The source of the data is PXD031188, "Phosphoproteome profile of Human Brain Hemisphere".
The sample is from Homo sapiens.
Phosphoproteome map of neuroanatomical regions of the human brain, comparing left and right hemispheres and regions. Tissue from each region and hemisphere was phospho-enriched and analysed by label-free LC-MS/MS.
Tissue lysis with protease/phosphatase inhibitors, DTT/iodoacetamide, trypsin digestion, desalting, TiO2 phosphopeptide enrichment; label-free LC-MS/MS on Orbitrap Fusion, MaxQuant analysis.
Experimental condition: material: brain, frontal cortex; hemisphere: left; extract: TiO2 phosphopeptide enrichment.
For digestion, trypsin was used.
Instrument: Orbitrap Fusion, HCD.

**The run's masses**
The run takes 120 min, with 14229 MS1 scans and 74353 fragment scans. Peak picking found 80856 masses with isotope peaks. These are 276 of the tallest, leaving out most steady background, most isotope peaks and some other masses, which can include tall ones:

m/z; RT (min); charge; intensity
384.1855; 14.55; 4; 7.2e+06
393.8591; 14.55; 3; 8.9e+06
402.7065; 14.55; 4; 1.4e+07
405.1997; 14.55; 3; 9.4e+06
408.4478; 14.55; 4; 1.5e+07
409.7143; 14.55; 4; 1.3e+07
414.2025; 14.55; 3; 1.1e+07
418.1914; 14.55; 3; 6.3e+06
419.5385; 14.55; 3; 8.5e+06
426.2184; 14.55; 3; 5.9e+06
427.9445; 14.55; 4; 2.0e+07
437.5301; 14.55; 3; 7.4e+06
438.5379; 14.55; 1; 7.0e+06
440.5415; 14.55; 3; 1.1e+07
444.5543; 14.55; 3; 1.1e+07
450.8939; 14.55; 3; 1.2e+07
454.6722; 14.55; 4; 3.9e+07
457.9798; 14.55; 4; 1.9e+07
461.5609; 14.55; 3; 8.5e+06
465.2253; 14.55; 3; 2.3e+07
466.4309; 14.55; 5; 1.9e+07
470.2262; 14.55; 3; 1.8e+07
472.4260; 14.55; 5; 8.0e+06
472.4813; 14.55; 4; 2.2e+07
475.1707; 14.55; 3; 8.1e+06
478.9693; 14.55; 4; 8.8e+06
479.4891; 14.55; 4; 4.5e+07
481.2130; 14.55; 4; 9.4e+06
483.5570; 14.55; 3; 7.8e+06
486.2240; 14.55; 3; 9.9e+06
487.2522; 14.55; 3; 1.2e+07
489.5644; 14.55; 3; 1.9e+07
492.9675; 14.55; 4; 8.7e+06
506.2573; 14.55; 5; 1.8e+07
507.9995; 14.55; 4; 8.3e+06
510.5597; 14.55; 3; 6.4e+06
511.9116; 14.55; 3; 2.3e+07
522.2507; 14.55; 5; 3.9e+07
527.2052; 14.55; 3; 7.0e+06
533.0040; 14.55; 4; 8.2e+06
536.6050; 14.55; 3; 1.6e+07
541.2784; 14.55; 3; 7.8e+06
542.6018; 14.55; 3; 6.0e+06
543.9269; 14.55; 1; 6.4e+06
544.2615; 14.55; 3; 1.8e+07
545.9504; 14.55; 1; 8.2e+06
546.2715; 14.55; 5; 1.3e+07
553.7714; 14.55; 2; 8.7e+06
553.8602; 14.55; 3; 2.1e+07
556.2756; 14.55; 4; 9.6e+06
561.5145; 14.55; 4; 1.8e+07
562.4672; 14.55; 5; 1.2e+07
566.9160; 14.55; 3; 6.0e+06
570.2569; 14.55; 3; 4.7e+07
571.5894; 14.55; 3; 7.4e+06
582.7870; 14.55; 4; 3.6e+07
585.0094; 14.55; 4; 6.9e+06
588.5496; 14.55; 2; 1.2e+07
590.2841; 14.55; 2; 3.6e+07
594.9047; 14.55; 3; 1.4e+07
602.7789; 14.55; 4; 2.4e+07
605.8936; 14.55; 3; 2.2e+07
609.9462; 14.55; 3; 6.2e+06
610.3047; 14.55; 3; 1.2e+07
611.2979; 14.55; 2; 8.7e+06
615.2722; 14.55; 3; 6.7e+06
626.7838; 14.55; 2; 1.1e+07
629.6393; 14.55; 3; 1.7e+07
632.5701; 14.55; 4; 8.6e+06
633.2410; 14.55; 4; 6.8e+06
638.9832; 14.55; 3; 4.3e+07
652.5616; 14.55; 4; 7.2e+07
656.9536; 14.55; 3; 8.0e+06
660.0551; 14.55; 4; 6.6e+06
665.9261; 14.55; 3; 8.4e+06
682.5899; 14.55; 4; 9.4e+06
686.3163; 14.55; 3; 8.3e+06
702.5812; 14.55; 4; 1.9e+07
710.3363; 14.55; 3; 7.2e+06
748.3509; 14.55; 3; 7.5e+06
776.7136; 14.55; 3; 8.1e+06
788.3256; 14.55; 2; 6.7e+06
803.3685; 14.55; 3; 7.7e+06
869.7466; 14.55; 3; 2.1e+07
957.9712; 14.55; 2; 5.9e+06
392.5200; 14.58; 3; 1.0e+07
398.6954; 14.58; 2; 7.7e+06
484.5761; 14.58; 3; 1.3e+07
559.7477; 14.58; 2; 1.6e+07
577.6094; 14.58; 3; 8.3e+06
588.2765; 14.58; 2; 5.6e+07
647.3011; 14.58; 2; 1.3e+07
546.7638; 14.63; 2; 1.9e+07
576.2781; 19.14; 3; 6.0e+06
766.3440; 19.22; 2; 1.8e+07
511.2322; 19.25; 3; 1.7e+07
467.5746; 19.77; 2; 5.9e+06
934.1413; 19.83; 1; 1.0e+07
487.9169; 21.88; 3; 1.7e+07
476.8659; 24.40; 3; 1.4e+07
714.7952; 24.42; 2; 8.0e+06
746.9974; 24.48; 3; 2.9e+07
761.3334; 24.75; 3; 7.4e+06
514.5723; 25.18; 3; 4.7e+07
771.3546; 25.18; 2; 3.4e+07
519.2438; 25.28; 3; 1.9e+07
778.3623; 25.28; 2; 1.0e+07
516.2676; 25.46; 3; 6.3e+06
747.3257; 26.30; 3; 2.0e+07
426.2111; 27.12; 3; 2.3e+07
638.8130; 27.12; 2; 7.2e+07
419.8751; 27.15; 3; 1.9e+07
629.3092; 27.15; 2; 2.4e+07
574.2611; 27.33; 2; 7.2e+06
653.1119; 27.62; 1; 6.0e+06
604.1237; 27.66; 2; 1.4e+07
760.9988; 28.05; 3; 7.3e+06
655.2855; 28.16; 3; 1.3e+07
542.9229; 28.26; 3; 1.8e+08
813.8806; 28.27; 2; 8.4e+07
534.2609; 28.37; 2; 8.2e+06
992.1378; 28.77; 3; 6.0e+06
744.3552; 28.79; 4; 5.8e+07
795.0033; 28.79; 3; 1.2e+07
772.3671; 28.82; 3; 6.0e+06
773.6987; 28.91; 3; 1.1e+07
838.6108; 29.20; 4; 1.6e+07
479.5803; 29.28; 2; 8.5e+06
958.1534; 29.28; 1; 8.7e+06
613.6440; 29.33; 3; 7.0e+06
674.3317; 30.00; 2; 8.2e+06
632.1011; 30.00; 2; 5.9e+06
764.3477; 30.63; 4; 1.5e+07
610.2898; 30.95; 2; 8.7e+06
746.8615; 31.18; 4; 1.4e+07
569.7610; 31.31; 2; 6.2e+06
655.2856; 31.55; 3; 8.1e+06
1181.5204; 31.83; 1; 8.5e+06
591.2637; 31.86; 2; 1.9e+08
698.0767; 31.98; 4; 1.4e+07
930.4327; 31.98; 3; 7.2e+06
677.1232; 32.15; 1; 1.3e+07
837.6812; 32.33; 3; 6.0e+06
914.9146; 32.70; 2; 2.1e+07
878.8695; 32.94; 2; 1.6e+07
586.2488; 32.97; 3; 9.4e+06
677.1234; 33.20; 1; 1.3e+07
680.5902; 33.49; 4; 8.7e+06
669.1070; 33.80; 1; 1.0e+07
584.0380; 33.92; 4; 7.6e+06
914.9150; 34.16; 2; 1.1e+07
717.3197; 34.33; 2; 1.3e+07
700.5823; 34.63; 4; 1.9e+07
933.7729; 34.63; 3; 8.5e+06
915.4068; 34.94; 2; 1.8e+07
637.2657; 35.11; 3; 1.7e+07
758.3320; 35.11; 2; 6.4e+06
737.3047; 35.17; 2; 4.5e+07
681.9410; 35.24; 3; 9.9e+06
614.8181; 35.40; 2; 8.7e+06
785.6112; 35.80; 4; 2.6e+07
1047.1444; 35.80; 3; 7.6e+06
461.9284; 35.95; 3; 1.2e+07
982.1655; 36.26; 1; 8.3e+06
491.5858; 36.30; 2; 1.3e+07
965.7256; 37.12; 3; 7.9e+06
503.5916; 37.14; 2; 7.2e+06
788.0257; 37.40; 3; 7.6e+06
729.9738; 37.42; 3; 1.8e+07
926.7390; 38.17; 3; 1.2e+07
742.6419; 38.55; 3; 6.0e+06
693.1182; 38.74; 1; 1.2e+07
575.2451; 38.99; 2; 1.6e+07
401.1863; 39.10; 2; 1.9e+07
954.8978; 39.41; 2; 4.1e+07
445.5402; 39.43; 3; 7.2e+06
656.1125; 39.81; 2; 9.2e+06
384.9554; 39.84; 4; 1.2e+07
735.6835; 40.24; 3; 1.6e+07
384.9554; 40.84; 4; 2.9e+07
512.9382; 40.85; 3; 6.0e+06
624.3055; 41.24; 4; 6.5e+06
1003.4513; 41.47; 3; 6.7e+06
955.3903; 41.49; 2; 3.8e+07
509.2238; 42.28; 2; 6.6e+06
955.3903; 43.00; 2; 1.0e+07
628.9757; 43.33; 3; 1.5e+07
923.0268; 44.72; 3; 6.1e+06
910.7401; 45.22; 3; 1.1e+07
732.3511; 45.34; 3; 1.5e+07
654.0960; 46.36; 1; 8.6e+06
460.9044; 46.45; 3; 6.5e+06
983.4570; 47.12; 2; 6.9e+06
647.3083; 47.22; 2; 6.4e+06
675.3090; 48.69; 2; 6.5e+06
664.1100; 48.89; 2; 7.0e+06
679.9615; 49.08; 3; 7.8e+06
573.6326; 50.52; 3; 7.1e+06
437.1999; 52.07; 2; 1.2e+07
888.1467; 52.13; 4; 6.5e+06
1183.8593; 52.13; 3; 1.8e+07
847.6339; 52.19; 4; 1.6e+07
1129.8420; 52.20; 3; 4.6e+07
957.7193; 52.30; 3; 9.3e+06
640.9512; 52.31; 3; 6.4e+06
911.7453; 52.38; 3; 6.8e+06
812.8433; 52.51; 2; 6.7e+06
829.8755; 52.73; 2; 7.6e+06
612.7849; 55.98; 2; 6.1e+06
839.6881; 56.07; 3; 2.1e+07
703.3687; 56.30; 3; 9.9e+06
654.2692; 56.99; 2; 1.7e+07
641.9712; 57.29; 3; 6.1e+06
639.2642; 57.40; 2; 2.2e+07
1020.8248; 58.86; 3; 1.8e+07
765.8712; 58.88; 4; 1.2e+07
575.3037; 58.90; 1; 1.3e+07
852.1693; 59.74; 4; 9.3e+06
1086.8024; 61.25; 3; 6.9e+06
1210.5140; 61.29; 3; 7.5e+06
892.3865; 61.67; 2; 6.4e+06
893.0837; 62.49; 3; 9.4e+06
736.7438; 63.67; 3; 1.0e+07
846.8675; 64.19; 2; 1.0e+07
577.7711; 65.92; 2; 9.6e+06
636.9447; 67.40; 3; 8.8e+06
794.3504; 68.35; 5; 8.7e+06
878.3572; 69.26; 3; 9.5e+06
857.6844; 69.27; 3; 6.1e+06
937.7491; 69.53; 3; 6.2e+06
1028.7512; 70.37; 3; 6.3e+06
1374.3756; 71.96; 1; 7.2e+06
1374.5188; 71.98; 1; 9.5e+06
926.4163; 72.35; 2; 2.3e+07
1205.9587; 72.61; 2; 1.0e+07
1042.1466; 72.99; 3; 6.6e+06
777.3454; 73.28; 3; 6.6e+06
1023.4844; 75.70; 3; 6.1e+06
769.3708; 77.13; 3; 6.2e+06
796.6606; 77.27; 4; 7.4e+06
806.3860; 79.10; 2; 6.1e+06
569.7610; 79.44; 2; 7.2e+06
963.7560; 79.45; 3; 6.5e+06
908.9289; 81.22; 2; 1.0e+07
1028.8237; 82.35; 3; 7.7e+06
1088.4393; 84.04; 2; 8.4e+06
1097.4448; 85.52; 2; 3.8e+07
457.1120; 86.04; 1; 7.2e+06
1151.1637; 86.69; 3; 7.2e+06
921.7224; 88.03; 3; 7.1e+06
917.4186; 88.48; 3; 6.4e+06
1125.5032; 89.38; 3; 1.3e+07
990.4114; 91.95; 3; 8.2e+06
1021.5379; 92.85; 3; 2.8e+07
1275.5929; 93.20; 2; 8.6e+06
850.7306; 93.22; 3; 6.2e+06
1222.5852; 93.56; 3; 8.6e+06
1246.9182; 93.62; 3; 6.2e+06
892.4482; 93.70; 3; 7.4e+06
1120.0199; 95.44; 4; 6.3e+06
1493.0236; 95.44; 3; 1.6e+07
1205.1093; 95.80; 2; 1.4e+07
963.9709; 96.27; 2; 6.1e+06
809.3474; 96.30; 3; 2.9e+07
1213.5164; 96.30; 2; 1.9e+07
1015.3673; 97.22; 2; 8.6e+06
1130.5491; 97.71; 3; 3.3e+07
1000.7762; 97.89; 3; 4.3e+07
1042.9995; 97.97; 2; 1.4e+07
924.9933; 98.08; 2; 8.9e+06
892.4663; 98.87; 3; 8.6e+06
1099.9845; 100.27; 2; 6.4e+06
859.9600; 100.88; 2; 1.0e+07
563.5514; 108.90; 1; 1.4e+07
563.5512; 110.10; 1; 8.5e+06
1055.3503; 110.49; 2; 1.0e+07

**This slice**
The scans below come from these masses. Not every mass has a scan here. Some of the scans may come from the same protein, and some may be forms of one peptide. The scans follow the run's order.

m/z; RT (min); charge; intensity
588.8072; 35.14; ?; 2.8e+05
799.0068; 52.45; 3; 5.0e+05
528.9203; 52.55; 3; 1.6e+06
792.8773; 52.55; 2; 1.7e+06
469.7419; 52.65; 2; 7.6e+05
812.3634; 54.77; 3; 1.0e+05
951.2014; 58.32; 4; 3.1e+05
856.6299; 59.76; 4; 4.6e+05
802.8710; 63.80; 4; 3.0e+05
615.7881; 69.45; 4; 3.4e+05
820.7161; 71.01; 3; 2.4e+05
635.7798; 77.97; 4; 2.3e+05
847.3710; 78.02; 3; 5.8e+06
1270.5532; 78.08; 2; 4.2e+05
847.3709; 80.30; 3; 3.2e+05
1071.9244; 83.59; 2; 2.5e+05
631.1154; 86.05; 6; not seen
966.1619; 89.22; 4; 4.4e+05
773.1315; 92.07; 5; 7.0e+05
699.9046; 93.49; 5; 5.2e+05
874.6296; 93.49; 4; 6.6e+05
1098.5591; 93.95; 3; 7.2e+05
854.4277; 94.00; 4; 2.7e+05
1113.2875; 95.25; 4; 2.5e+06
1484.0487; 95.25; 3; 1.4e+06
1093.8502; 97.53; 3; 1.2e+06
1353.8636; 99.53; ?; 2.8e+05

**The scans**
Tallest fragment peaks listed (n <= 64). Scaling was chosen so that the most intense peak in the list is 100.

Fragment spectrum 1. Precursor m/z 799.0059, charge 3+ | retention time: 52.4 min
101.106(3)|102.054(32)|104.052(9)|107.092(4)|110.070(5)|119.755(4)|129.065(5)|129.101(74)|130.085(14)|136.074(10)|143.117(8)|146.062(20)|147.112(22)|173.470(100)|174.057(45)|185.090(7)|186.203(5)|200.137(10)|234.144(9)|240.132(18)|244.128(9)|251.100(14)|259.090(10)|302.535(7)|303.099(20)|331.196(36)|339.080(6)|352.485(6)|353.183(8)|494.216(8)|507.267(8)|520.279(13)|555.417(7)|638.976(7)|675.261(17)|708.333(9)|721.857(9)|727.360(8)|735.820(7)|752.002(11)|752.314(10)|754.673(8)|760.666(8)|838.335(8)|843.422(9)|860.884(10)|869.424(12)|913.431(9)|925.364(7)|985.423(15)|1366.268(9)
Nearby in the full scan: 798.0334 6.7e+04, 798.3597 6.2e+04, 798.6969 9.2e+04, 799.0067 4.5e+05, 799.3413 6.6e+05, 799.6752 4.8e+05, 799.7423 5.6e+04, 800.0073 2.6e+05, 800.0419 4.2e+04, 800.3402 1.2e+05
Sequence: (ac)-MEEKDYSEADGLSERTT(ph)PSK
Reliability: 0.55
Not ruled out: (ac)-MEEKDYSEADGLS(ph)ERTTPSK [0.20]; (ac)-MEEKDYSEADGLSERT(ph)TPSK [0.15]
Matched peaks, assuming the first: 101.106 is imm. K, 102.054 is imm. E, 104.052 is imm. M, 129.101 is y1-H2O, 130.085 is y1-NH3, 136.074 is imm. Y, 146.062 is a1, 147.112 is y1, 174.057 is b1, 234.144 is y2, 303.099 is b2, 331.196 is y3, 675.261 is b5, 735.820 is y13++, 925.364 is b7, 985.423 is y8

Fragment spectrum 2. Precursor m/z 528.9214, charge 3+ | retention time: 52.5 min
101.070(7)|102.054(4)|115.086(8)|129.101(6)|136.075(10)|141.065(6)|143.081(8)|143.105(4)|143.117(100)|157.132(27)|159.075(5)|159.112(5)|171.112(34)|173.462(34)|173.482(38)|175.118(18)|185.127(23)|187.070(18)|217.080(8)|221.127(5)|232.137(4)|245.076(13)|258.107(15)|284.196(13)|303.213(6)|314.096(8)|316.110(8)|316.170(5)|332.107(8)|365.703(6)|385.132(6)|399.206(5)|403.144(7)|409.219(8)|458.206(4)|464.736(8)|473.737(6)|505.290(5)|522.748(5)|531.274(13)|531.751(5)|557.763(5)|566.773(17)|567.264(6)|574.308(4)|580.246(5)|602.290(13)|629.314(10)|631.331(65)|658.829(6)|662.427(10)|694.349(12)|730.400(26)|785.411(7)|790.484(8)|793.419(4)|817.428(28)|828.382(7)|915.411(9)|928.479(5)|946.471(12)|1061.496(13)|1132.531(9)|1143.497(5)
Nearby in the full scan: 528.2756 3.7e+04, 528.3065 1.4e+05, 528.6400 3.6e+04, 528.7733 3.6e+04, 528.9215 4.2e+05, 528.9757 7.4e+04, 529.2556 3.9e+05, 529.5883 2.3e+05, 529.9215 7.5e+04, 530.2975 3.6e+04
Sequence: GILAADESVGS(ph)MAKR
Reliability: 0.99
Matched peaks: 102.054 is imm. E, 115.086 is int AA-CO, 143.081 is int AA, 143.117 is a2, 157.132 is int LA-CO, 159.075 is int AD-CO, 171.112 is b2, 175.118 is y1, 185.127 is int LA, 187.070 is int AD, 217.080 is int ES, 245.076 is int DE, 258.107 is int AAD, 284.196 is b3, 303.213 is y2, 314.096 is int DES-H2O, 316.110 is int ADE, 316.170 is y6-H3PO4++, 332.107 is int DES, 365.703 is y7-H3PO4++, 403.144 is int ADES, 409.219 is y8-H3PO4++, 458.206 is y8++, 473.737 is y9-H3PO4++, 505.290 is y4, 566.773 is y11-H3PO4++, 574.308 is y5-H3PO4, 580.246 is y10++, 602.290 is y12-H3PO4++, 631.331 is y6-H3PO4, 658.829 is y13-H3PO4++, 730.400 is y7-H3PO4, 817.428 is y8-H3PO4, 828.382 is y7, 915.411 is y8, 946.471 is y9-H3PO4, 1061.496 is y10-H3PO4, 1132.531 is y11-H3PO4

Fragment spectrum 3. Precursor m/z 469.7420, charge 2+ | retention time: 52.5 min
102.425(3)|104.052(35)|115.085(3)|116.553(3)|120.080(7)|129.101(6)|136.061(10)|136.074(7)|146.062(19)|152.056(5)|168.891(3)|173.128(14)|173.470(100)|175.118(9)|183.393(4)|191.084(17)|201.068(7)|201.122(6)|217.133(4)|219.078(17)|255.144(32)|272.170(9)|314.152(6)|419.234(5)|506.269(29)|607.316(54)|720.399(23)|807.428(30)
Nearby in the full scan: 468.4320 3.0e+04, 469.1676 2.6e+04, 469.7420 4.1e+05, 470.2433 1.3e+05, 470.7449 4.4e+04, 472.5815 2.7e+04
Sequence: MSITSFPR
Reliability: 0.99
Matched peaks: 104.052 is imm. M, 120.080 is imm. F, 173.128 is int SI-CO, 175.118 is y1, 191.084 is a2, 201.068 is b2-H2O, 201.122 is int SI, 219.078 is b2, 255.144 is y2-NH3, 272.170 is y2, 314.152 is b3-H2O, 419.234 is y3, 506.269 is y4, 607.316 is y5, 720.399 is y6, 807.428 is y7

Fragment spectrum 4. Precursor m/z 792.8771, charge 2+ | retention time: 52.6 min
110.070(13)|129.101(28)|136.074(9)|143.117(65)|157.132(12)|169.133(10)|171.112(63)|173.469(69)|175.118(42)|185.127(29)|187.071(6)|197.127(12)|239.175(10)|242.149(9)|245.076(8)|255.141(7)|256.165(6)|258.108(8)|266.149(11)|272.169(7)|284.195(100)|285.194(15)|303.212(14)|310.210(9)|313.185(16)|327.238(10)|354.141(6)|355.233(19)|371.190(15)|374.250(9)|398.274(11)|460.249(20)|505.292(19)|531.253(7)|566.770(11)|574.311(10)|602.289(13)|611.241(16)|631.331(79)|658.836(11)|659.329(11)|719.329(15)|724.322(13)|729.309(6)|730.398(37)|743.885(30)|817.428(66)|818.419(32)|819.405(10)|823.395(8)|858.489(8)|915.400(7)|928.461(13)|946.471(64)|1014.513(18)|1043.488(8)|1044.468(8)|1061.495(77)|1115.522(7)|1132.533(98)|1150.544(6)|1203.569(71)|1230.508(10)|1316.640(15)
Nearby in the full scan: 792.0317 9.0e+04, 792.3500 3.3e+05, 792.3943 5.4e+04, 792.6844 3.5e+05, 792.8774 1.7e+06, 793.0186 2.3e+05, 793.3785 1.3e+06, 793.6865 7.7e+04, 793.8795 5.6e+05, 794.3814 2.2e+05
Same neutral mass as scan 2, at another charge and at about the same time. The peaks in common include scan 2's b2, b3, y1, y2, y4 and y8.
Sequence: GILAADESVGS(ph)MAKR
Reliability: 0.99
Matched peaks: 143.117 is a2, 157.132 is int LA-CO, 171.112 is b2, 175.118 is y1, 185.127 is int LA, 187.071 is int AD, 245.076 is int DE, 256.165 is int LAA, 258.108 is int AAD, 284.195 is b3, 303.212 is y2, 327.238 is a4, 355.233 is b4, 371.190 is int LAAD, 374.250 is y3, 505.292 is y4, 531.253 is y10-H3PO4++, 566.770 is y11-H3PO4++, 574.311 is y5-H3PO4, 602.289 is y12-H3PO4++, 631.331 is y6-H3PO4, 658.836 is y13-H3PO4++, 729.309 is y6, 730.398 is y7-H3PO4, 743.885 is precursor-H3PO4++, 817.428 is y8-H3PO4, 915.400 is y8, 946.471 is y9-H3PO4, 1061.495 is y10-H3PO4, 1132.533 is y11-H3PO4, 1203.569 is y12-H3PO4, 1230.508 is y11, 1316.640 is y13-H3PO4

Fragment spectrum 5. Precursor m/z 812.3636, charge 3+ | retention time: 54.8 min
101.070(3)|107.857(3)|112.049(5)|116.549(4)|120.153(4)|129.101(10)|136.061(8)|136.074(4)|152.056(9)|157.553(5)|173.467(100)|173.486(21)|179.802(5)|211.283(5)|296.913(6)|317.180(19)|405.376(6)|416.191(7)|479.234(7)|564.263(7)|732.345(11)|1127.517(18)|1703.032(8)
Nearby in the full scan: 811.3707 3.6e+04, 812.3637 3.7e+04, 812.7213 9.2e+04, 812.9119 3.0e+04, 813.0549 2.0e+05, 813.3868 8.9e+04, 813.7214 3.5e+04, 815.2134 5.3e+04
Sequence: KQLS(ph)EEQNTGISQDEILT(ph)NK
Reliability: 0.15
Not ruled out: KQLSEEQNT(ph)GISQDEILT(ph)NK [0.10]; KQLS(ph)EEQNTGIS(ph)QDEILTNK [0.10]; KQLSEEQNT(ph)GIS(ph)QDEILTNK [0.10]
Matched peaks, assuming the first: 101.070 is imm. Q, 129.101 is y1-H2O, 564.263 is y9++, 1127.517 is y9

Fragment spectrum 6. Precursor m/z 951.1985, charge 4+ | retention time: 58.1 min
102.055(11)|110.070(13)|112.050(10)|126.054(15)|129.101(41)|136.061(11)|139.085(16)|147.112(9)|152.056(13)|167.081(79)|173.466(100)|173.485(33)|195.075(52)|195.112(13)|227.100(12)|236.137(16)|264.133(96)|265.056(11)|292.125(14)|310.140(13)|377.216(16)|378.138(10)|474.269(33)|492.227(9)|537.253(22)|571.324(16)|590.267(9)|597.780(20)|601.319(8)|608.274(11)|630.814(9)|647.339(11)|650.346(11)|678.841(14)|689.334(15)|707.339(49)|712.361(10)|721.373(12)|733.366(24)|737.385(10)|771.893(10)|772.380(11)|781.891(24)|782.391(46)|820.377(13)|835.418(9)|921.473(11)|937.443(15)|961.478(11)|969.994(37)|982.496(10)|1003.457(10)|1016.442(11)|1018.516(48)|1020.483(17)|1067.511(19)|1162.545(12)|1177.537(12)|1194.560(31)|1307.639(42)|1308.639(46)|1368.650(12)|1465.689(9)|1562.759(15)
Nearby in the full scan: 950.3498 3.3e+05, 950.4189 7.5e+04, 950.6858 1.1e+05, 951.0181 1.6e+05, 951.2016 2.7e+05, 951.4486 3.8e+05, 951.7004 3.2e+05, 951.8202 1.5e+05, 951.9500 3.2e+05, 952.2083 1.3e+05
Sequence: VKEVHDELEDLPS(ph)PPPPLS(ph)PPPTTSPHKQTEDK
Reliability: 0.90
Matched peaks: 102.055 is imm. E, 110.070 is imm. H, 129.101 is y1-H2O, 147.112 is y1, 378.138 is int LPS(ph), 492.227 is y4, 597.780 is b10++, 733.366 is y13++, 781.891 is y14++, 820.377 is b7-NH3, 921.473 is y17-H3PO4++, 969.994 is y18-H3PO4++, 982.496 is y8, 1018.516 is y19-H3PO4++, 1067.511 is y19++, 1177.537 is b10-NH3, 1194.560 is b10, 1307.639 is b11, 1308.639 is b11 iso1, 1562.759 is y14

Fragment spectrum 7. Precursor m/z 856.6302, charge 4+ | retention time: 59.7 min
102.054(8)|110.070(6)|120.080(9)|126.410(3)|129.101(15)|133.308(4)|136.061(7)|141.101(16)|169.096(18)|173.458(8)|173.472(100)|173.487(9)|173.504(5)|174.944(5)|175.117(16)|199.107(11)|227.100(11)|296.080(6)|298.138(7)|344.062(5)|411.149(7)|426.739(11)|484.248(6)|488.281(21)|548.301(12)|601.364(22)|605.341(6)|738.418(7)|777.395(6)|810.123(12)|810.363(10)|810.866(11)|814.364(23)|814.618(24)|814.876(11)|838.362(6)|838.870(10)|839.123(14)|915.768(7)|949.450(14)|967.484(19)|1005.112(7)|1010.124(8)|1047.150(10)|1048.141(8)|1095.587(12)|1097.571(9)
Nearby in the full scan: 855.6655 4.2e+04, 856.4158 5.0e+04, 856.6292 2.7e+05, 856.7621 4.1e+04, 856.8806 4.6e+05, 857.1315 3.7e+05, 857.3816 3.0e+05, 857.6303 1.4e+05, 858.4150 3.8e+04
Sequence: APES(ph)DTGDEDQDQERDTVFLKDNHLAIER
Reliability: 0.50
Not ruled out: APESDT(ph)GDEDQDQERDTVFLKDNHLAIER [0.25]; APESDTGDEDQDQERDT(ph)VFLKDNHLAIER [0.15]
Matched peaks, assuming the first: 102.054 is imm. E, 110.070 is imm. H, 120.080 is imm. F, 141.101 is a2, 169.096 is b2, 175.117 is y1, 298.138 is b3, 426.739 is y7++, 484.248 is y8++, 488.281 is y4, 548.301 is y9++, 601.364 is y5, 738.418 is y6, 838.870 is y28++++, 839.123 is y28++++ iso1, 967.484 is y8, 1095.587 is y9

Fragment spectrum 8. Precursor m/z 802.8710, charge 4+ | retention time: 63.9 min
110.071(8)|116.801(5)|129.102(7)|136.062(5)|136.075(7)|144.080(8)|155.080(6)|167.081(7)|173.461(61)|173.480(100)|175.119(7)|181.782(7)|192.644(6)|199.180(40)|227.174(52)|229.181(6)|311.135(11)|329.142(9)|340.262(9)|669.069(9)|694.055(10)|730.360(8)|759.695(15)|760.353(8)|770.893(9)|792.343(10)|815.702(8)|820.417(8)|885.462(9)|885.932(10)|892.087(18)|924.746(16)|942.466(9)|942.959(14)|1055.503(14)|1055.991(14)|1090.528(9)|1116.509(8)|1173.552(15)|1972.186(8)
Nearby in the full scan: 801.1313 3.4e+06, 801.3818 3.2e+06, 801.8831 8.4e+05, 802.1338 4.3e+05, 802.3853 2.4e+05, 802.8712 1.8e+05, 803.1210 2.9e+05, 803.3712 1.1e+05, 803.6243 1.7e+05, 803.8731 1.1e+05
Sequence: LLLPGSS(ph)PSS(ph)PEDEVKDREGDVTASHGLR
Reliability: 0.35
Not ruled out: LLLPGS(ph)S(ph)PSSPEDEVKDREGDVTASHGLR [0.30]; LLLPGS(ph)SPSS(ph)PEDEVKDREGDVTASHGLR [0.10]; LLLPGSS(ph)PS(ph)SPEDEVKDREGDVTASHGLR [0.05]
Matched peaks, assuming the first: 110.071 is imm. H, 175.119 is y1, 199.180 is a2, 227.174 is b2, 340.262 is b3, 730.360 is b7-H2O, 770.893 is y14++, 820.417 is y15++, 942.466 is y17++, 1055.503 is y19++

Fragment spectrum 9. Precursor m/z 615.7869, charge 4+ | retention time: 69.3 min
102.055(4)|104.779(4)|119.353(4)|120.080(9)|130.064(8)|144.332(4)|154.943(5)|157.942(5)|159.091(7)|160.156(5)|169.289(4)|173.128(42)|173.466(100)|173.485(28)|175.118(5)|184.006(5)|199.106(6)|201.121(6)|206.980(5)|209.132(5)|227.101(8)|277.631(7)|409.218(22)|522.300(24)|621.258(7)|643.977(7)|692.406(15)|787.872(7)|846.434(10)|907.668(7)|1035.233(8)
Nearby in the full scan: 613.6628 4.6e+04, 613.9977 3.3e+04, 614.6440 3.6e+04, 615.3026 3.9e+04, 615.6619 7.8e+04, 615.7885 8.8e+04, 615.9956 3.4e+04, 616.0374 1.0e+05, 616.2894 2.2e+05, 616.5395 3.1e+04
Sequence: SLPELDRDKS(ph)DSDTEGLLFSR
Reliability: 0.35
Not ruled out: SLPELDRDKSDS(ph)DTEGLLFSR [0.35]; SLPELDRDKSDSDT(ph)EGLLFSR [0.15]; S(ph)LPELDRDKSDSDTEGLLFSR [0.05]
Matched peaks, assuming the first: 102.055 is imm. E, 120.080 is imm. F, 173.128 is a2, 175.118 is y1, 201.121 is b2, 409.218 is y3, 522.300 is y4, 692.406 is y6

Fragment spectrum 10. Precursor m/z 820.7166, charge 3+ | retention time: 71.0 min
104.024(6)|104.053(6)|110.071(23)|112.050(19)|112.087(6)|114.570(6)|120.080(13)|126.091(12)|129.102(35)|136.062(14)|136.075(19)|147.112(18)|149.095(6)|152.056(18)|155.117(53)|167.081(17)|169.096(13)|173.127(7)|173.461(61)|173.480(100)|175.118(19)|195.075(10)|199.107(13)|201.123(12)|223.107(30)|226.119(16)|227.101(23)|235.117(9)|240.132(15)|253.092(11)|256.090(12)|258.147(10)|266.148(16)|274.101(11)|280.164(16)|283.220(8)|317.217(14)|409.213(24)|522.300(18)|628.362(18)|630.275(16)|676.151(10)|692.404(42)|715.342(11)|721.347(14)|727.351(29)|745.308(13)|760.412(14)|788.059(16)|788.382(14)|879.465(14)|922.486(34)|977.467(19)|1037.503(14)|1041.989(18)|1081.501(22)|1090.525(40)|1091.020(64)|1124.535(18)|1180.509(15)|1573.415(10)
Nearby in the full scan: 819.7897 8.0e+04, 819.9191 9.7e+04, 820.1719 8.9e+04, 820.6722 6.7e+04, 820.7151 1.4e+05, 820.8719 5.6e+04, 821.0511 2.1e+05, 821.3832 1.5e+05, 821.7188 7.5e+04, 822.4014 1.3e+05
Sequence: S(ph)LPELDRDKSDSDTEGLLFSR
Reliability: 0.90
Matched peaks: 112.087 is imm. R-NH3, 120.080 is imm. F, 175.118 is y1, 253.092 is a2, 280.164 is b3-H3PO4, 409.213 is y3, 522.300 is y4, 692.404 is y6, 727.351 is y19+++, 788.059 is precursor-H3PO4+++, 922.486 is y8, 977.467 is y17++, 1037.503 is y9, 1041.989 is y18++, 1081.501 is y19-H2O++, 1090.525 is y19++, 1091.020 is y19++ iso1, 1124.535 is y10

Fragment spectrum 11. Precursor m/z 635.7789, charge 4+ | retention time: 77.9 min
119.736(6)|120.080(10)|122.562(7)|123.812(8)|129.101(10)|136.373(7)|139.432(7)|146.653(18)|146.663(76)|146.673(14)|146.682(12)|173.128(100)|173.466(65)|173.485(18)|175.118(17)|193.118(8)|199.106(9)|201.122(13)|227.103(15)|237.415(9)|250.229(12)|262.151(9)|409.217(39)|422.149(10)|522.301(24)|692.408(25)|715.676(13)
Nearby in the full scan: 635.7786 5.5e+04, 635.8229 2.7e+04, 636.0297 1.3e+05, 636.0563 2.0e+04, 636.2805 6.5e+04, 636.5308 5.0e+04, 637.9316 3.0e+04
Sequence: SLPELDRDKS(ph)DS(ph)DTEGLLFSR
Reliability: 0.40
Not ruled out: SLPELDRDKSDS(ph)DT(ph)EGLLFSR [0.20]; SLPELDRDKS(ph)DSDT(ph)EGLLFSR [0.20]
Matched peaks, assuming the first: 120.080 is imm. F, 173.128 is a2, 175.118 is y1, 199.106 is int PE-CO, 201.122 is b2, 227.103 is int PE, 262.151 is y2, 409.217 is y3, 522.301 is y4, 692.408 is y6

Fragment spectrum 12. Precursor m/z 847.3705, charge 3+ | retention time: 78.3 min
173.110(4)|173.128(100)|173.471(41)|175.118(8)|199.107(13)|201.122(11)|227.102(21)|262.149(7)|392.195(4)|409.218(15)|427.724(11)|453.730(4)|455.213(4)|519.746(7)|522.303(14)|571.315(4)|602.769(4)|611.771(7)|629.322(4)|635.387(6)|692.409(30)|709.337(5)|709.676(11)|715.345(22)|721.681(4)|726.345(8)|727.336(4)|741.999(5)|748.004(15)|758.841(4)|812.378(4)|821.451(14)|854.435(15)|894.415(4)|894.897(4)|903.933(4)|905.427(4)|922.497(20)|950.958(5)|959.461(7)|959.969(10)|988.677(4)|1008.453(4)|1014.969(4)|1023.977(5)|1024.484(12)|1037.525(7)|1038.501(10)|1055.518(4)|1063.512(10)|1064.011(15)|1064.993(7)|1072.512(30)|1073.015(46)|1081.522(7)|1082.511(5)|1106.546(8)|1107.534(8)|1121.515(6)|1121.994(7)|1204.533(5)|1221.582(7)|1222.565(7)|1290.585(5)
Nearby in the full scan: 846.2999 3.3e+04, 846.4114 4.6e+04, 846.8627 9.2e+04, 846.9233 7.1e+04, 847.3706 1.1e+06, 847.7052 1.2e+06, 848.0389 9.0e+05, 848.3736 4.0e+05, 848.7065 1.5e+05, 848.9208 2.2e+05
Relative to scan 10, this peptide measures about 79.96 Da heavier. The peaks in common include that scan's y1, y3, y4, y6, y8 and y9.
Sequence: SLPELDRDKS(ph)DS(ph)DTEGLLFSR
Reliability: 0.95
Matched peaks: 173.128 is a2, 175.118 is y1, 201.122 is b2, 262.149 is y2, 392.195 is y3-NH3, 409.218 is y3, 455.213 is int PELD, 522.303 is y4, 602.769 is y10++, 635.387 is y5, 692.409 is y6, 726.345 is int PELDRD, 758.841 is y13-H3PO4++, 821.451 is y7, 922.497 is y8, 1008.453 is y17-H3PO4++, 1037.525 is y9, 1106.546 is y10-H3PO4, 1204.533 is y10, 1221.582 is y11-H3PO4

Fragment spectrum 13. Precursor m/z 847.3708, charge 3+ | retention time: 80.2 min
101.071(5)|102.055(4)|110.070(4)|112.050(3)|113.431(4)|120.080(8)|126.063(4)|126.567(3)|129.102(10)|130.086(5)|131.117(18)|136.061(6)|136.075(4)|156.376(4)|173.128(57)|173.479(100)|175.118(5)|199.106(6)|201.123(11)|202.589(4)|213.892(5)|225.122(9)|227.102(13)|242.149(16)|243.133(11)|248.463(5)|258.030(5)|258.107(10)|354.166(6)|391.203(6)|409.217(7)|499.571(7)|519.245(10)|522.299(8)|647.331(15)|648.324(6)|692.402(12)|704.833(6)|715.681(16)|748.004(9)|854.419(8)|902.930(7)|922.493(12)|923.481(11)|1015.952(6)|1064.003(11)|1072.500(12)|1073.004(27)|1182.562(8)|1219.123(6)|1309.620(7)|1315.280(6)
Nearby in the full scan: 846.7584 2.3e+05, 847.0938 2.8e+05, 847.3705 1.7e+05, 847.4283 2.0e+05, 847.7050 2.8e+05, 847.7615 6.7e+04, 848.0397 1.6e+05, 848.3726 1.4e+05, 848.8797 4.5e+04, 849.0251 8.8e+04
Sequence: S(ph)LPELDRDKS(ph)DSDTEGLLFSR
Reliability: 0.35
Not ruled out: S(ph)LPELDRDKSDS(ph)DTEGLLFSR [0.30]; SLPELDRDKS(ph)DS(ph)DTEGLLFSR [0.20]
Matched peaks, assuming the first: 102.055 is imm. E, 120.080 is imm. F, 175.118 is y1, 391.203 is y3-H2O, 409.217 is y3, 522.299 is y4, 692.402 is y6, 854.419 is y15-H3PO4++, 922.493 is y8

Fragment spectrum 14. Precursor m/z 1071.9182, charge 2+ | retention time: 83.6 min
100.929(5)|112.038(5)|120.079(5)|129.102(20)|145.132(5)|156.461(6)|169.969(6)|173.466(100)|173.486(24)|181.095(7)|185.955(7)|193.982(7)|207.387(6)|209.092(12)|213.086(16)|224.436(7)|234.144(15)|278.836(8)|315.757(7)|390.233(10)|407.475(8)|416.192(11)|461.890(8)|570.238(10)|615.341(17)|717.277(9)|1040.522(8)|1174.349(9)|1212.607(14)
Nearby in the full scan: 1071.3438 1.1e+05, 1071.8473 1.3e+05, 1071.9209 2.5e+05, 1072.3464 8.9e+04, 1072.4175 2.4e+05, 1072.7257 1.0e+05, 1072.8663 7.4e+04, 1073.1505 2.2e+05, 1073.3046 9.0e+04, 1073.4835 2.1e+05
Sequence: (pyro)-QPSS(ph)PSGEGDGGELS(ph)PQGVSK
Reliability: 0.55
Not ruled out: (pyro)-QPS(ph)SPSGEGDGGELS(ph)PQGVSK [0.20]; (pyro)-QPSSPS(ph)GEGDGGELS(ph)PQGVSK [0.10]
Matched peaks, assuming the first: 112.038 is b1, 129.102 is y1-H2O, 181.095 is a2, 209.092 is b2, 234.144 is y2, 390.233 is y4, 615.341 is y6, 1040.522 is y11-H3PO4, 1212.607 is y13-H3PO4

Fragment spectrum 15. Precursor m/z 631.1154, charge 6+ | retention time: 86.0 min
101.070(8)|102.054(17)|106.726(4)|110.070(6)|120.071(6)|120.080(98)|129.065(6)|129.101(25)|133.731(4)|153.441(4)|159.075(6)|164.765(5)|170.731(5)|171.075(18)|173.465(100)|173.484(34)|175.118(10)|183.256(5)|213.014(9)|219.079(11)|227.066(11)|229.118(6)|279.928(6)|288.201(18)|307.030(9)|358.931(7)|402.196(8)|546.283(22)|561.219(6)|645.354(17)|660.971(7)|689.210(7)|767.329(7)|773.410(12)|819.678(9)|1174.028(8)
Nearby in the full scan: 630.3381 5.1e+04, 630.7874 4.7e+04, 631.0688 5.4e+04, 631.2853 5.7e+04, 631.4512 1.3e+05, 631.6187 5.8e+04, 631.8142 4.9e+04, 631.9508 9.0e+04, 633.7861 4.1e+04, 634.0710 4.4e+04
Sequence: SAKDSDDEEEVVHVDRDHFMDEFFEQVEEIR
Reliability: 0.90
Matched peaks: 101.070 is imm. Q, 102.054 is imm. E, 110.070 is imm. H, 120.080 is imm. F, 159.075 is b2, 175.118 is y1, 288.201 is y2, 402.196 is b4, 546.283 is y4, 645.354 is y5, 773.410 is y6, 819.678 is b21+++

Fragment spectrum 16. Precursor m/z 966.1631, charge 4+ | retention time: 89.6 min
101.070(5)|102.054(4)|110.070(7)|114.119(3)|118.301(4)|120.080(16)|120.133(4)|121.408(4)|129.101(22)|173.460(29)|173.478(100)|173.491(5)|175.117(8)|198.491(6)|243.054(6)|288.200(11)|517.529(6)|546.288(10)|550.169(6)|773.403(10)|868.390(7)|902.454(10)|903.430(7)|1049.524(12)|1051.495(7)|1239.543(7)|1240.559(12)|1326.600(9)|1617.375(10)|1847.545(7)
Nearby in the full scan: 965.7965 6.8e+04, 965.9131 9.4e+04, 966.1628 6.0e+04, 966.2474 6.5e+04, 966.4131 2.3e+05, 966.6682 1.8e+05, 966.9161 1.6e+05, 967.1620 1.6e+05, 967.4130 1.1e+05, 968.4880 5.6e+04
Sequence: S(ph)AKDSDDEEEVVHVDRDHFMDEFFEQVEEIR
Reliability: 0.30
Not ruled out: SAKDS(ph)DDEEEVVHVDRDHFMDEFFEQVEEIR [0.25]
Matched peaks, assuming the first: 101.070 is imm. Q, 102.054 is imm. E, 110.070 is imm. H, 120.080 is imm. F, 175.117 is y1, 288.200 is y2, 546.288 is y4, 773.403 is y6, 902.454 is y7, 1049.524 is y8, 1239.543 is y19++

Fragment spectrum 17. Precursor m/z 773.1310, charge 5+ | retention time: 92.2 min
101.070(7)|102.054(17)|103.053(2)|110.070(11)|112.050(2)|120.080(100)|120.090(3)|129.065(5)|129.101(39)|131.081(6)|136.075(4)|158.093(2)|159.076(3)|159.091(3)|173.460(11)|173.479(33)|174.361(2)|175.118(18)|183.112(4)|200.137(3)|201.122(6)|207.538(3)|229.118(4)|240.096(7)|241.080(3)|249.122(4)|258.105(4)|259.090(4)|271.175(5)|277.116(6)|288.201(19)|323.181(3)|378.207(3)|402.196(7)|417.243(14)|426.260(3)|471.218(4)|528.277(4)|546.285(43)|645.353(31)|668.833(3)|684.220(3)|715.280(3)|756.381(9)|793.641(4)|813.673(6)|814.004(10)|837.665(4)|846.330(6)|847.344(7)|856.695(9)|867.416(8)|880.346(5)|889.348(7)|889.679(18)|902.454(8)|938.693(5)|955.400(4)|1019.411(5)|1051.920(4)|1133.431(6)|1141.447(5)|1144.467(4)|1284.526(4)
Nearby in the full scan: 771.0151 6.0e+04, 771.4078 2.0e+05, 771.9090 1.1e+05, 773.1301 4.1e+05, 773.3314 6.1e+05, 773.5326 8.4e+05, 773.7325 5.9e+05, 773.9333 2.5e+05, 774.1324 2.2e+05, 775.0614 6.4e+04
Compared with scan 15, this peptide measures about 79.97 Da heavier. The peaks in common include that scan's b2, b4, y1, y2, y4 and y5. Shifted by that mass, divided by the ion's charge: scan 15's b21+++ to 846.330.
Sequence: SAKDS(ph)DDEEEVVHVDRDHFMDEFFEQVEEIR
Reliability: 0.90
Matched peaks: 101.070 is imm. Q, 102.054 is imm. E, 110.070 is imm. H, 120.080 is imm. F, 131.081 is a2, 158.093 is y1-NH3, 159.076 is b2, 175.118 is y1, 200.137 is int AK, 201.122 is int EV-CO, 229.118 is int EV, 240.096 is int EQ-H2O, 241.080 is int EE-H2O, 249.122 is int EF-CO, 258.105 is int EQ, 259.090 is int EE, 271.175 is y2-NH3, 277.116 is int EF, 288.201 is y2, 323.181 is y5++, 378.207 is y6-H2O++, 402.196 is b4, 417.243 is y3, 471.218 is b5-H3PO4, 528.277 is y4-H2O, 546.285 is y4, 645.353 is y5, 684.220 is b6, 715.280 is b18+++, 756.381 is y6-NH3, 846.330 is b21+++, 889.348 is b22+++, 889.679 is b22+++ iso1, 902.454 is y7, 1284.526 is b22-H3PO4++

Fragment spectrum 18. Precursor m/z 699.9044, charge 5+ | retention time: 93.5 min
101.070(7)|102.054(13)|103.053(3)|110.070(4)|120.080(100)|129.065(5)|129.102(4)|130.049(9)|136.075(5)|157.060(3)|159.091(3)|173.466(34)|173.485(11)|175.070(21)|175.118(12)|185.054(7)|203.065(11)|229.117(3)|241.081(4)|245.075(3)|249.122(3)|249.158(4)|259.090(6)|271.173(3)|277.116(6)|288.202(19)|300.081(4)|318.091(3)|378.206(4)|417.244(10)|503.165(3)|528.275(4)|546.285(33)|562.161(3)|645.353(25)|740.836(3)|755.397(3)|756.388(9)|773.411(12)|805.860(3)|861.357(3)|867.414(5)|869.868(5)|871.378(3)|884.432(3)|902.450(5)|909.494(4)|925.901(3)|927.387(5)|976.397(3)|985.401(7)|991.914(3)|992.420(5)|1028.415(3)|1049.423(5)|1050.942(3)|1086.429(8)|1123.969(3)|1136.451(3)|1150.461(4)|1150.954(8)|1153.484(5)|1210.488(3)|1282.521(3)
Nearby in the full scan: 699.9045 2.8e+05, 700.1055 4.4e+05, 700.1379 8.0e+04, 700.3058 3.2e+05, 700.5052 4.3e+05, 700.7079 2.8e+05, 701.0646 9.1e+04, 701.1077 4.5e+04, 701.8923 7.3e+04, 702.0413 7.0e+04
Against scan 15, this peptide measures about 286.16 Da lighter. Shared peaks include that scan's y1, y2, y4, y5 and y6.
Sequence: DSDDEEEVVHVDRDHFMDEFFEQVEEIR
Reliability: 0.90
Matched peaks: 101.070 is imm. Q, 102.054 is imm. E, 110.070 is imm. H, 120.080 is imm. F, 175.070 is a2, 175.118 is y1, 185.054 is b2-H2O, 203.065 is b2, 229.117 is int EV, 241.081 is int EE-H2O, 245.075 is int DE, 249.122 is int EF-CO, 259.090 is int EE, 271.173 is y2-NH3, 277.116 is int EF, 288.202 is y2, 300.081 is b3-H2O, 318.091 is b3, 378.206 is y6-H2O++, 417.244 is y3, 528.275 is y4-H2O, 546.285 is y4, 562.161 is b5, 645.353 is y5, 755.397 is y6-H2O, 756.388 is y6-NH3, 773.411 is y6, 902.450 is y7, 1028.415 is b17++

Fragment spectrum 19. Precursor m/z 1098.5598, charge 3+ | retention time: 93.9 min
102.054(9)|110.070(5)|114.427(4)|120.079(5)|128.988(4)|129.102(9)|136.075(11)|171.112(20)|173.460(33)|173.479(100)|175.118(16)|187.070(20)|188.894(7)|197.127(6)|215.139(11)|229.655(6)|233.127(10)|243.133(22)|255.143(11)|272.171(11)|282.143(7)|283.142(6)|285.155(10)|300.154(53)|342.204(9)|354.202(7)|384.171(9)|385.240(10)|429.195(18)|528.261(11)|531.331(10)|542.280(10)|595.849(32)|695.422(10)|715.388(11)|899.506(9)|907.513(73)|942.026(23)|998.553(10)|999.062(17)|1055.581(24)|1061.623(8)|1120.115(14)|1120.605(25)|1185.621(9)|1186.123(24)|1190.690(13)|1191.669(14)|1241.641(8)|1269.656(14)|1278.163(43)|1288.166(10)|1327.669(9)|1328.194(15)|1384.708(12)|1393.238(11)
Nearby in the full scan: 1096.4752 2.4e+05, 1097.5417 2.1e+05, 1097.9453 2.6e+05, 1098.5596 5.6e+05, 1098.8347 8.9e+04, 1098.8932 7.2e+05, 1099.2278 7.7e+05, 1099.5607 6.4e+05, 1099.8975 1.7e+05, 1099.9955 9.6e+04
Sequence: IGELEVGQMENIS(ph)PGQIIDEPIRPVNIPR
Reliability: 0.98
Matched peaks: 102.054 is imm. E, 171.112 is b2, 175.118 is y1, 187.070 is int GE, 197.127 is int PV, 215.139 is int EL-CO, 243.133 is int EL, 255.143 is y2-NH3, 272.171 is y2, 282.143 is b3-H2O, 285.155 is int VGQ, 300.154 is b3, 429.195 is int GELE, 531.331 is y9++, 542.280 is b5, 595.849 is y10++, 695.422 is y6, 907.513 is y16++, 942.026 is y17-H3PO4++, 1055.581 is y19-H3PO4++, 1120.115 is y20-H3PO4++, 1185.621 is y21-H3PO4++, 1186.123 is y21-H3PO4++ iso1, 1190.690 is y10, 1278.163 is y23-H3PO4++

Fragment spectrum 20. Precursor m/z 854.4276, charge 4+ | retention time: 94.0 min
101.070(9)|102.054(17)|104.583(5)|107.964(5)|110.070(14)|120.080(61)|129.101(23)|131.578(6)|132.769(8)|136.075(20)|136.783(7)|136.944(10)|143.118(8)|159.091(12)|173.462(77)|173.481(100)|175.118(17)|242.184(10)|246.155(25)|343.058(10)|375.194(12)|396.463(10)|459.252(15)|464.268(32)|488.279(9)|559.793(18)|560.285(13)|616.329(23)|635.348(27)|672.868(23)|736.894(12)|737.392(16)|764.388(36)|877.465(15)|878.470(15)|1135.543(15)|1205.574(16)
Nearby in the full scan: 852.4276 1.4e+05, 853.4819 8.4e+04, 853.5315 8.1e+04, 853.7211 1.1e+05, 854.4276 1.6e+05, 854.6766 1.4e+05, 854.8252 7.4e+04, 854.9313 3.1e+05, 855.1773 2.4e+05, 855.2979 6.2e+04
Sequence: GRLHPDLQSNLLQVDSEFTEEEIEFLEAR
Reliability: 0.99
Matched peaks: 101.070 is imm. Q, 102.054 is imm. E, 110.070 is imm. H, 120.080 is imm. F, 175.118 is y1, 246.155 is y2, 375.194 is y3, 459.252 is b8++, 464.268 is b4, 488.279 is y4, 559.793 is b10++, 616.329 is b11++, 635.348 is y5, 672.868 is b12++, 736.894 is b13++, 737.392 is b13++ iso1, 764.388 is y6, 877.465 is y7, 878.470 is b16-H2O++, 1135.543 is y9

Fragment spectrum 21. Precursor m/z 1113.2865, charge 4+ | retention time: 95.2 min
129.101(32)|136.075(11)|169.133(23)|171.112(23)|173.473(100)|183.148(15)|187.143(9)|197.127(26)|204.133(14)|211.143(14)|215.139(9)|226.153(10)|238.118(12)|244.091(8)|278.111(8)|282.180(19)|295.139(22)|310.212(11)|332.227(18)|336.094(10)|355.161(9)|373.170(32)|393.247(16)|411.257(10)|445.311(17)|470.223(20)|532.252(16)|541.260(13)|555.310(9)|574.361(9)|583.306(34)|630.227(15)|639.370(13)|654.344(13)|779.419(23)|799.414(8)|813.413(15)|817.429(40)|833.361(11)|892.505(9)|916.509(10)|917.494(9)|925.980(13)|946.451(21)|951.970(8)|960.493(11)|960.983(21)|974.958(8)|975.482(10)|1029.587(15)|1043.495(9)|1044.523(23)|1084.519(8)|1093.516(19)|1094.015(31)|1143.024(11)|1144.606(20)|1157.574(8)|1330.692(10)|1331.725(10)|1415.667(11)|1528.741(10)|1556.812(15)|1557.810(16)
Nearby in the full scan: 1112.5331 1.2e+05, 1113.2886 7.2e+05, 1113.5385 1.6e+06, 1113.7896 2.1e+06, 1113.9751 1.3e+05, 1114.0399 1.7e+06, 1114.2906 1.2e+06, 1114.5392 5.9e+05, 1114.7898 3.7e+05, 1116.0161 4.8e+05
Sequence: IGSDPLAYEPKEDLPVITIDPAS(ph)PQS(ph)PESVDLVNEELKGK
Reliability: 0.95
Matched peaks: 129.101 is y1-H2O, 136.075 is imm. Y, 169.133 is int PV-CO, 171.112 is b2, 183.148 is int PL-CO, 187.143 is int IT-CO, 197.127 is int PV, 204.133 is y2, 211.143 is int PL, 215.139 is int IT, 226.153 is int PK, 244.091 is int NE, 282.180 is int PLA, 310.212 is int LPV, 332.227 is y3, 336.094 is int PAS(ph), 355.161 is b4-H2O, 373.170 is b4, 411.257 is int PVIT, 445.311 is y4, 470.223 is b5, 555.310 is a6, 574.361 is y5, 583.306 is b6, 639.370 is int PVITID, 654.344 is b7, 813.413 is b15++, 817.429 is y7, 916.509 is y8, 925.980 is y17-H3PO4++, 946.451 is b9, 960.983 is b18-H2O++, 974.958 is y17++, 1029.587 is y9, 1043.495 is b10, 1093.516 is y20-H3PO4++, 1094.015 is y20-H3PO4++ iso1, 1144.606 is y10, 1415.667 is b13, 1528.741 is b14, 1556.812 is y14, 1557.810 is y14 iso1

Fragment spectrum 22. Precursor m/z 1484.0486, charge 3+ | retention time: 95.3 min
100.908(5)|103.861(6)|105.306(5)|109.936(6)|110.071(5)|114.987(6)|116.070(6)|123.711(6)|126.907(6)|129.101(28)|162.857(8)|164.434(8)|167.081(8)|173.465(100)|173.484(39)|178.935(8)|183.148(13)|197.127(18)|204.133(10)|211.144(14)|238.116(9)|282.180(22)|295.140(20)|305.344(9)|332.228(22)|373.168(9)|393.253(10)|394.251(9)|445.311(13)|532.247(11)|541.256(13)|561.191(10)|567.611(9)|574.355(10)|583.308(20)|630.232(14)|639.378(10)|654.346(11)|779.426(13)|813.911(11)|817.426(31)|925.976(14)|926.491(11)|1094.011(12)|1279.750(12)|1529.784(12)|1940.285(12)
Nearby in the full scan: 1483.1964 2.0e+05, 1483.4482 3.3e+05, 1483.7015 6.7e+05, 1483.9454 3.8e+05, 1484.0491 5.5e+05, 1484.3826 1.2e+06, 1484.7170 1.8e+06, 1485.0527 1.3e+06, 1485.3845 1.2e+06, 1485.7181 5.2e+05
Sequence: IGSDPLAYEPKEDLPVITIDPAS(ph)PQS(ph)PESVDLVNEELKGK
Reliability: 0.30
Not ruled out: IGSDPLAYEPKEDLPVITIDPAS(ph)PQSPES(ph)VDLVNEELKGK [0.10]; IGSDPLAY(ph)EPKEDLPVITIDPASPQS(ph)PESVDLVNEELKGK [0.05]
Matched peaks, assuming the first: 129.101 is y1-H2O, 204.133 is y2, 282.180 is int PLA, 332.228 is y3, 373.168 is b4, 445.311 is y4, 574.355 is y5, 583.308 is b6, 654.346 is b7, 817.426 is y7, 925.976 is y17-H3PO4++

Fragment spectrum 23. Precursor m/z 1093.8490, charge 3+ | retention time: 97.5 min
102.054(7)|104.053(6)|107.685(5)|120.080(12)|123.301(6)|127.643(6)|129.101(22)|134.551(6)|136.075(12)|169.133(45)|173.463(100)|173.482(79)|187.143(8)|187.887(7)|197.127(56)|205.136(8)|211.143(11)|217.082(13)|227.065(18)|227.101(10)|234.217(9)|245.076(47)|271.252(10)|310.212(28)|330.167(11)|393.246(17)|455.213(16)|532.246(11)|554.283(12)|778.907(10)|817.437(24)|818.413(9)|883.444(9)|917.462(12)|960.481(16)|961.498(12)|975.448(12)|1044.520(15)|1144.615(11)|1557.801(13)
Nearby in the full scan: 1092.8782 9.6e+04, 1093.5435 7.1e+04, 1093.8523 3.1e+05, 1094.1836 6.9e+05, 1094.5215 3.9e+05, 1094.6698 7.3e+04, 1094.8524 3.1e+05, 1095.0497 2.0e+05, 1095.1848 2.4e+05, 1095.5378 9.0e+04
Sequence: EDLPVITIDPAS(ph)PQS(ph)PESVDLVNEELKGK
Reliability: 0.40
Not ruled out: EDLPVIT(ph)IDPASPQS(ph)PESVDLVNEELKGK [0.10]; EDLPVIT(ph)IDPAS(ph)PQSPESVDLVNEELKGK [0.05]
Matched peaks, assuming the first: 102.054 is a1, 129.101 is y1-H2O, 217.082 is a2, 227.065 is b2-H2O, 245.076 is b2, 310.212 is int LPV, 330.167 is a3, 455.213 is b4, 554.283 is b5, 778.907 is y14++, 817.437 is y7, 1144.615 is y10

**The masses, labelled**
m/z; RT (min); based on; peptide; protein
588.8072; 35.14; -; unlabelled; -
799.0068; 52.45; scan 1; (ac)-MEEKDYSEADGLSERTT(ph)PSK (site uncertain); EPB41L1
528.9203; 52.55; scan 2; GILAADESVGS(ph)MAKR; ALDOC
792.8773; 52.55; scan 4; GILAADESVGS(ph)MAKR; ALDOC
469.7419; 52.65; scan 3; MSITSFPR; GGT7
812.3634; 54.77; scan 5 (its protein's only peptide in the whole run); KQLS(ph)EEQNTGISQDEILT(ph)NK (only a guess); POTEB2 (or a close relative), if the peptide is right (rests on one peptide)
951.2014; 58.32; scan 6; VKEVHDELEDLPS(ph)PPPPLS(ph)PPPTTSPHKQTEDK; GPHN
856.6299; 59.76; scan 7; APES(ph)DTGDEDQDQERDTVFLKDNHLAIER (site uncertain); EPB41L1
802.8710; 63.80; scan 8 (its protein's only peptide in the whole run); LLLPGSS(ph)PSS(ph)PEDEVKDREGDVTASHGLR (only a guess); FRY, if the peptide is right (rests on one peptide)
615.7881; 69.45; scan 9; SLPELDRDKS(ph)DSDTEGLLFSR (site uncertain); EPB41L1
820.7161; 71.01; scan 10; S(ph)LPELDRDKSDSDTEGLLFSR; EPB41L1
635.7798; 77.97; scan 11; SLPELDRDKS(ph)DS(ph)DTEGLLFSR (site uncertain); EPB41L1
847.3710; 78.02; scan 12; SLPELDRDKS(ph)DS(ph)DTEGLLFSR; EPB41L1
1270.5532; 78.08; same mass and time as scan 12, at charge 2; SLPELDRDKS(ph)DS(ph)DTEGLLFSR; EPB41L1
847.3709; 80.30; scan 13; S(ph)LPELDRDKS(ph)DSDTEGLLFSR (site uncertain); EPB41L1
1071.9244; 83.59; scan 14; (pyro)-QPSS(ph)PSGEGDGGELS(ph)PQGVSK (site uncertain); RFTN1
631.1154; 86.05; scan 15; SAKDSDDEEEVVHVDRDHFMDEFFEQVEEIR; STX1B
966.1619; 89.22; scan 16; S(ph)AKDSDDEEEVVHVDRDHFMDEFFEQVEEIR (only a guess); STX1B, if the peptide is right
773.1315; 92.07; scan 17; SAKDS(ph)DDEEEVVHVDRDHFMDEFFEQVEEIR; STX1B
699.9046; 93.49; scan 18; DSDDEEEVVHVDRDHFMDEFFEQVEEIR; STX1B
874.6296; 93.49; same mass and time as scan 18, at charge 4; DSDDEEEVVHVDRDHFMDEFFEQVEEIR; STX1B
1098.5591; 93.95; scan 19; IGELEVGQMENIS(ph)PGQIIDEPIRPVNIPR; MYO5A
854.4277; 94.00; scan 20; GRLHPDLQSNLLQVDSEFTEEEIEFLEAR; GGT7
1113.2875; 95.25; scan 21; IGSDPLAYEPKEDLPVITIDPAS(ph)PQS(ph)PESVDLVNEELKGK; SLC9A1
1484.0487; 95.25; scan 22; IGSDPLAYEPKEDLPVITIDPAS(ph)PQS(ph)PESVDLVNEELKGK (only a guess); SLC9A1, if the peptide is right
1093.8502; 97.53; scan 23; EDLPVITIDPAS(ph)PQS(ph)PESVDLVNEELKGK (only a guess); SLC9A1, if the peptide is right
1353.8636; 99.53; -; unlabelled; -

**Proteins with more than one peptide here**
- Scans 1, 7, 9, 10, 11, 12 and 13: 3 peptides of Band 4.1-like protein 1 (EPB41L1, Q9H4G0). These scans cover residues 63-82, 575-603 and 639-659 of its 881 residues.
- Scans 3 and 20: 2 peptides of Glutathione hydrolase 7 (GGT7, Q9UJ14). These scans cover residues 22-29 and 594-622 of its 662 residues.
- Scans 15, 17 and 18: 2 peptides of Syntaxin-1B (STX1B, P61266). These scans cover residues 10-40 of its 288 residues. Scan 16 may belong here too.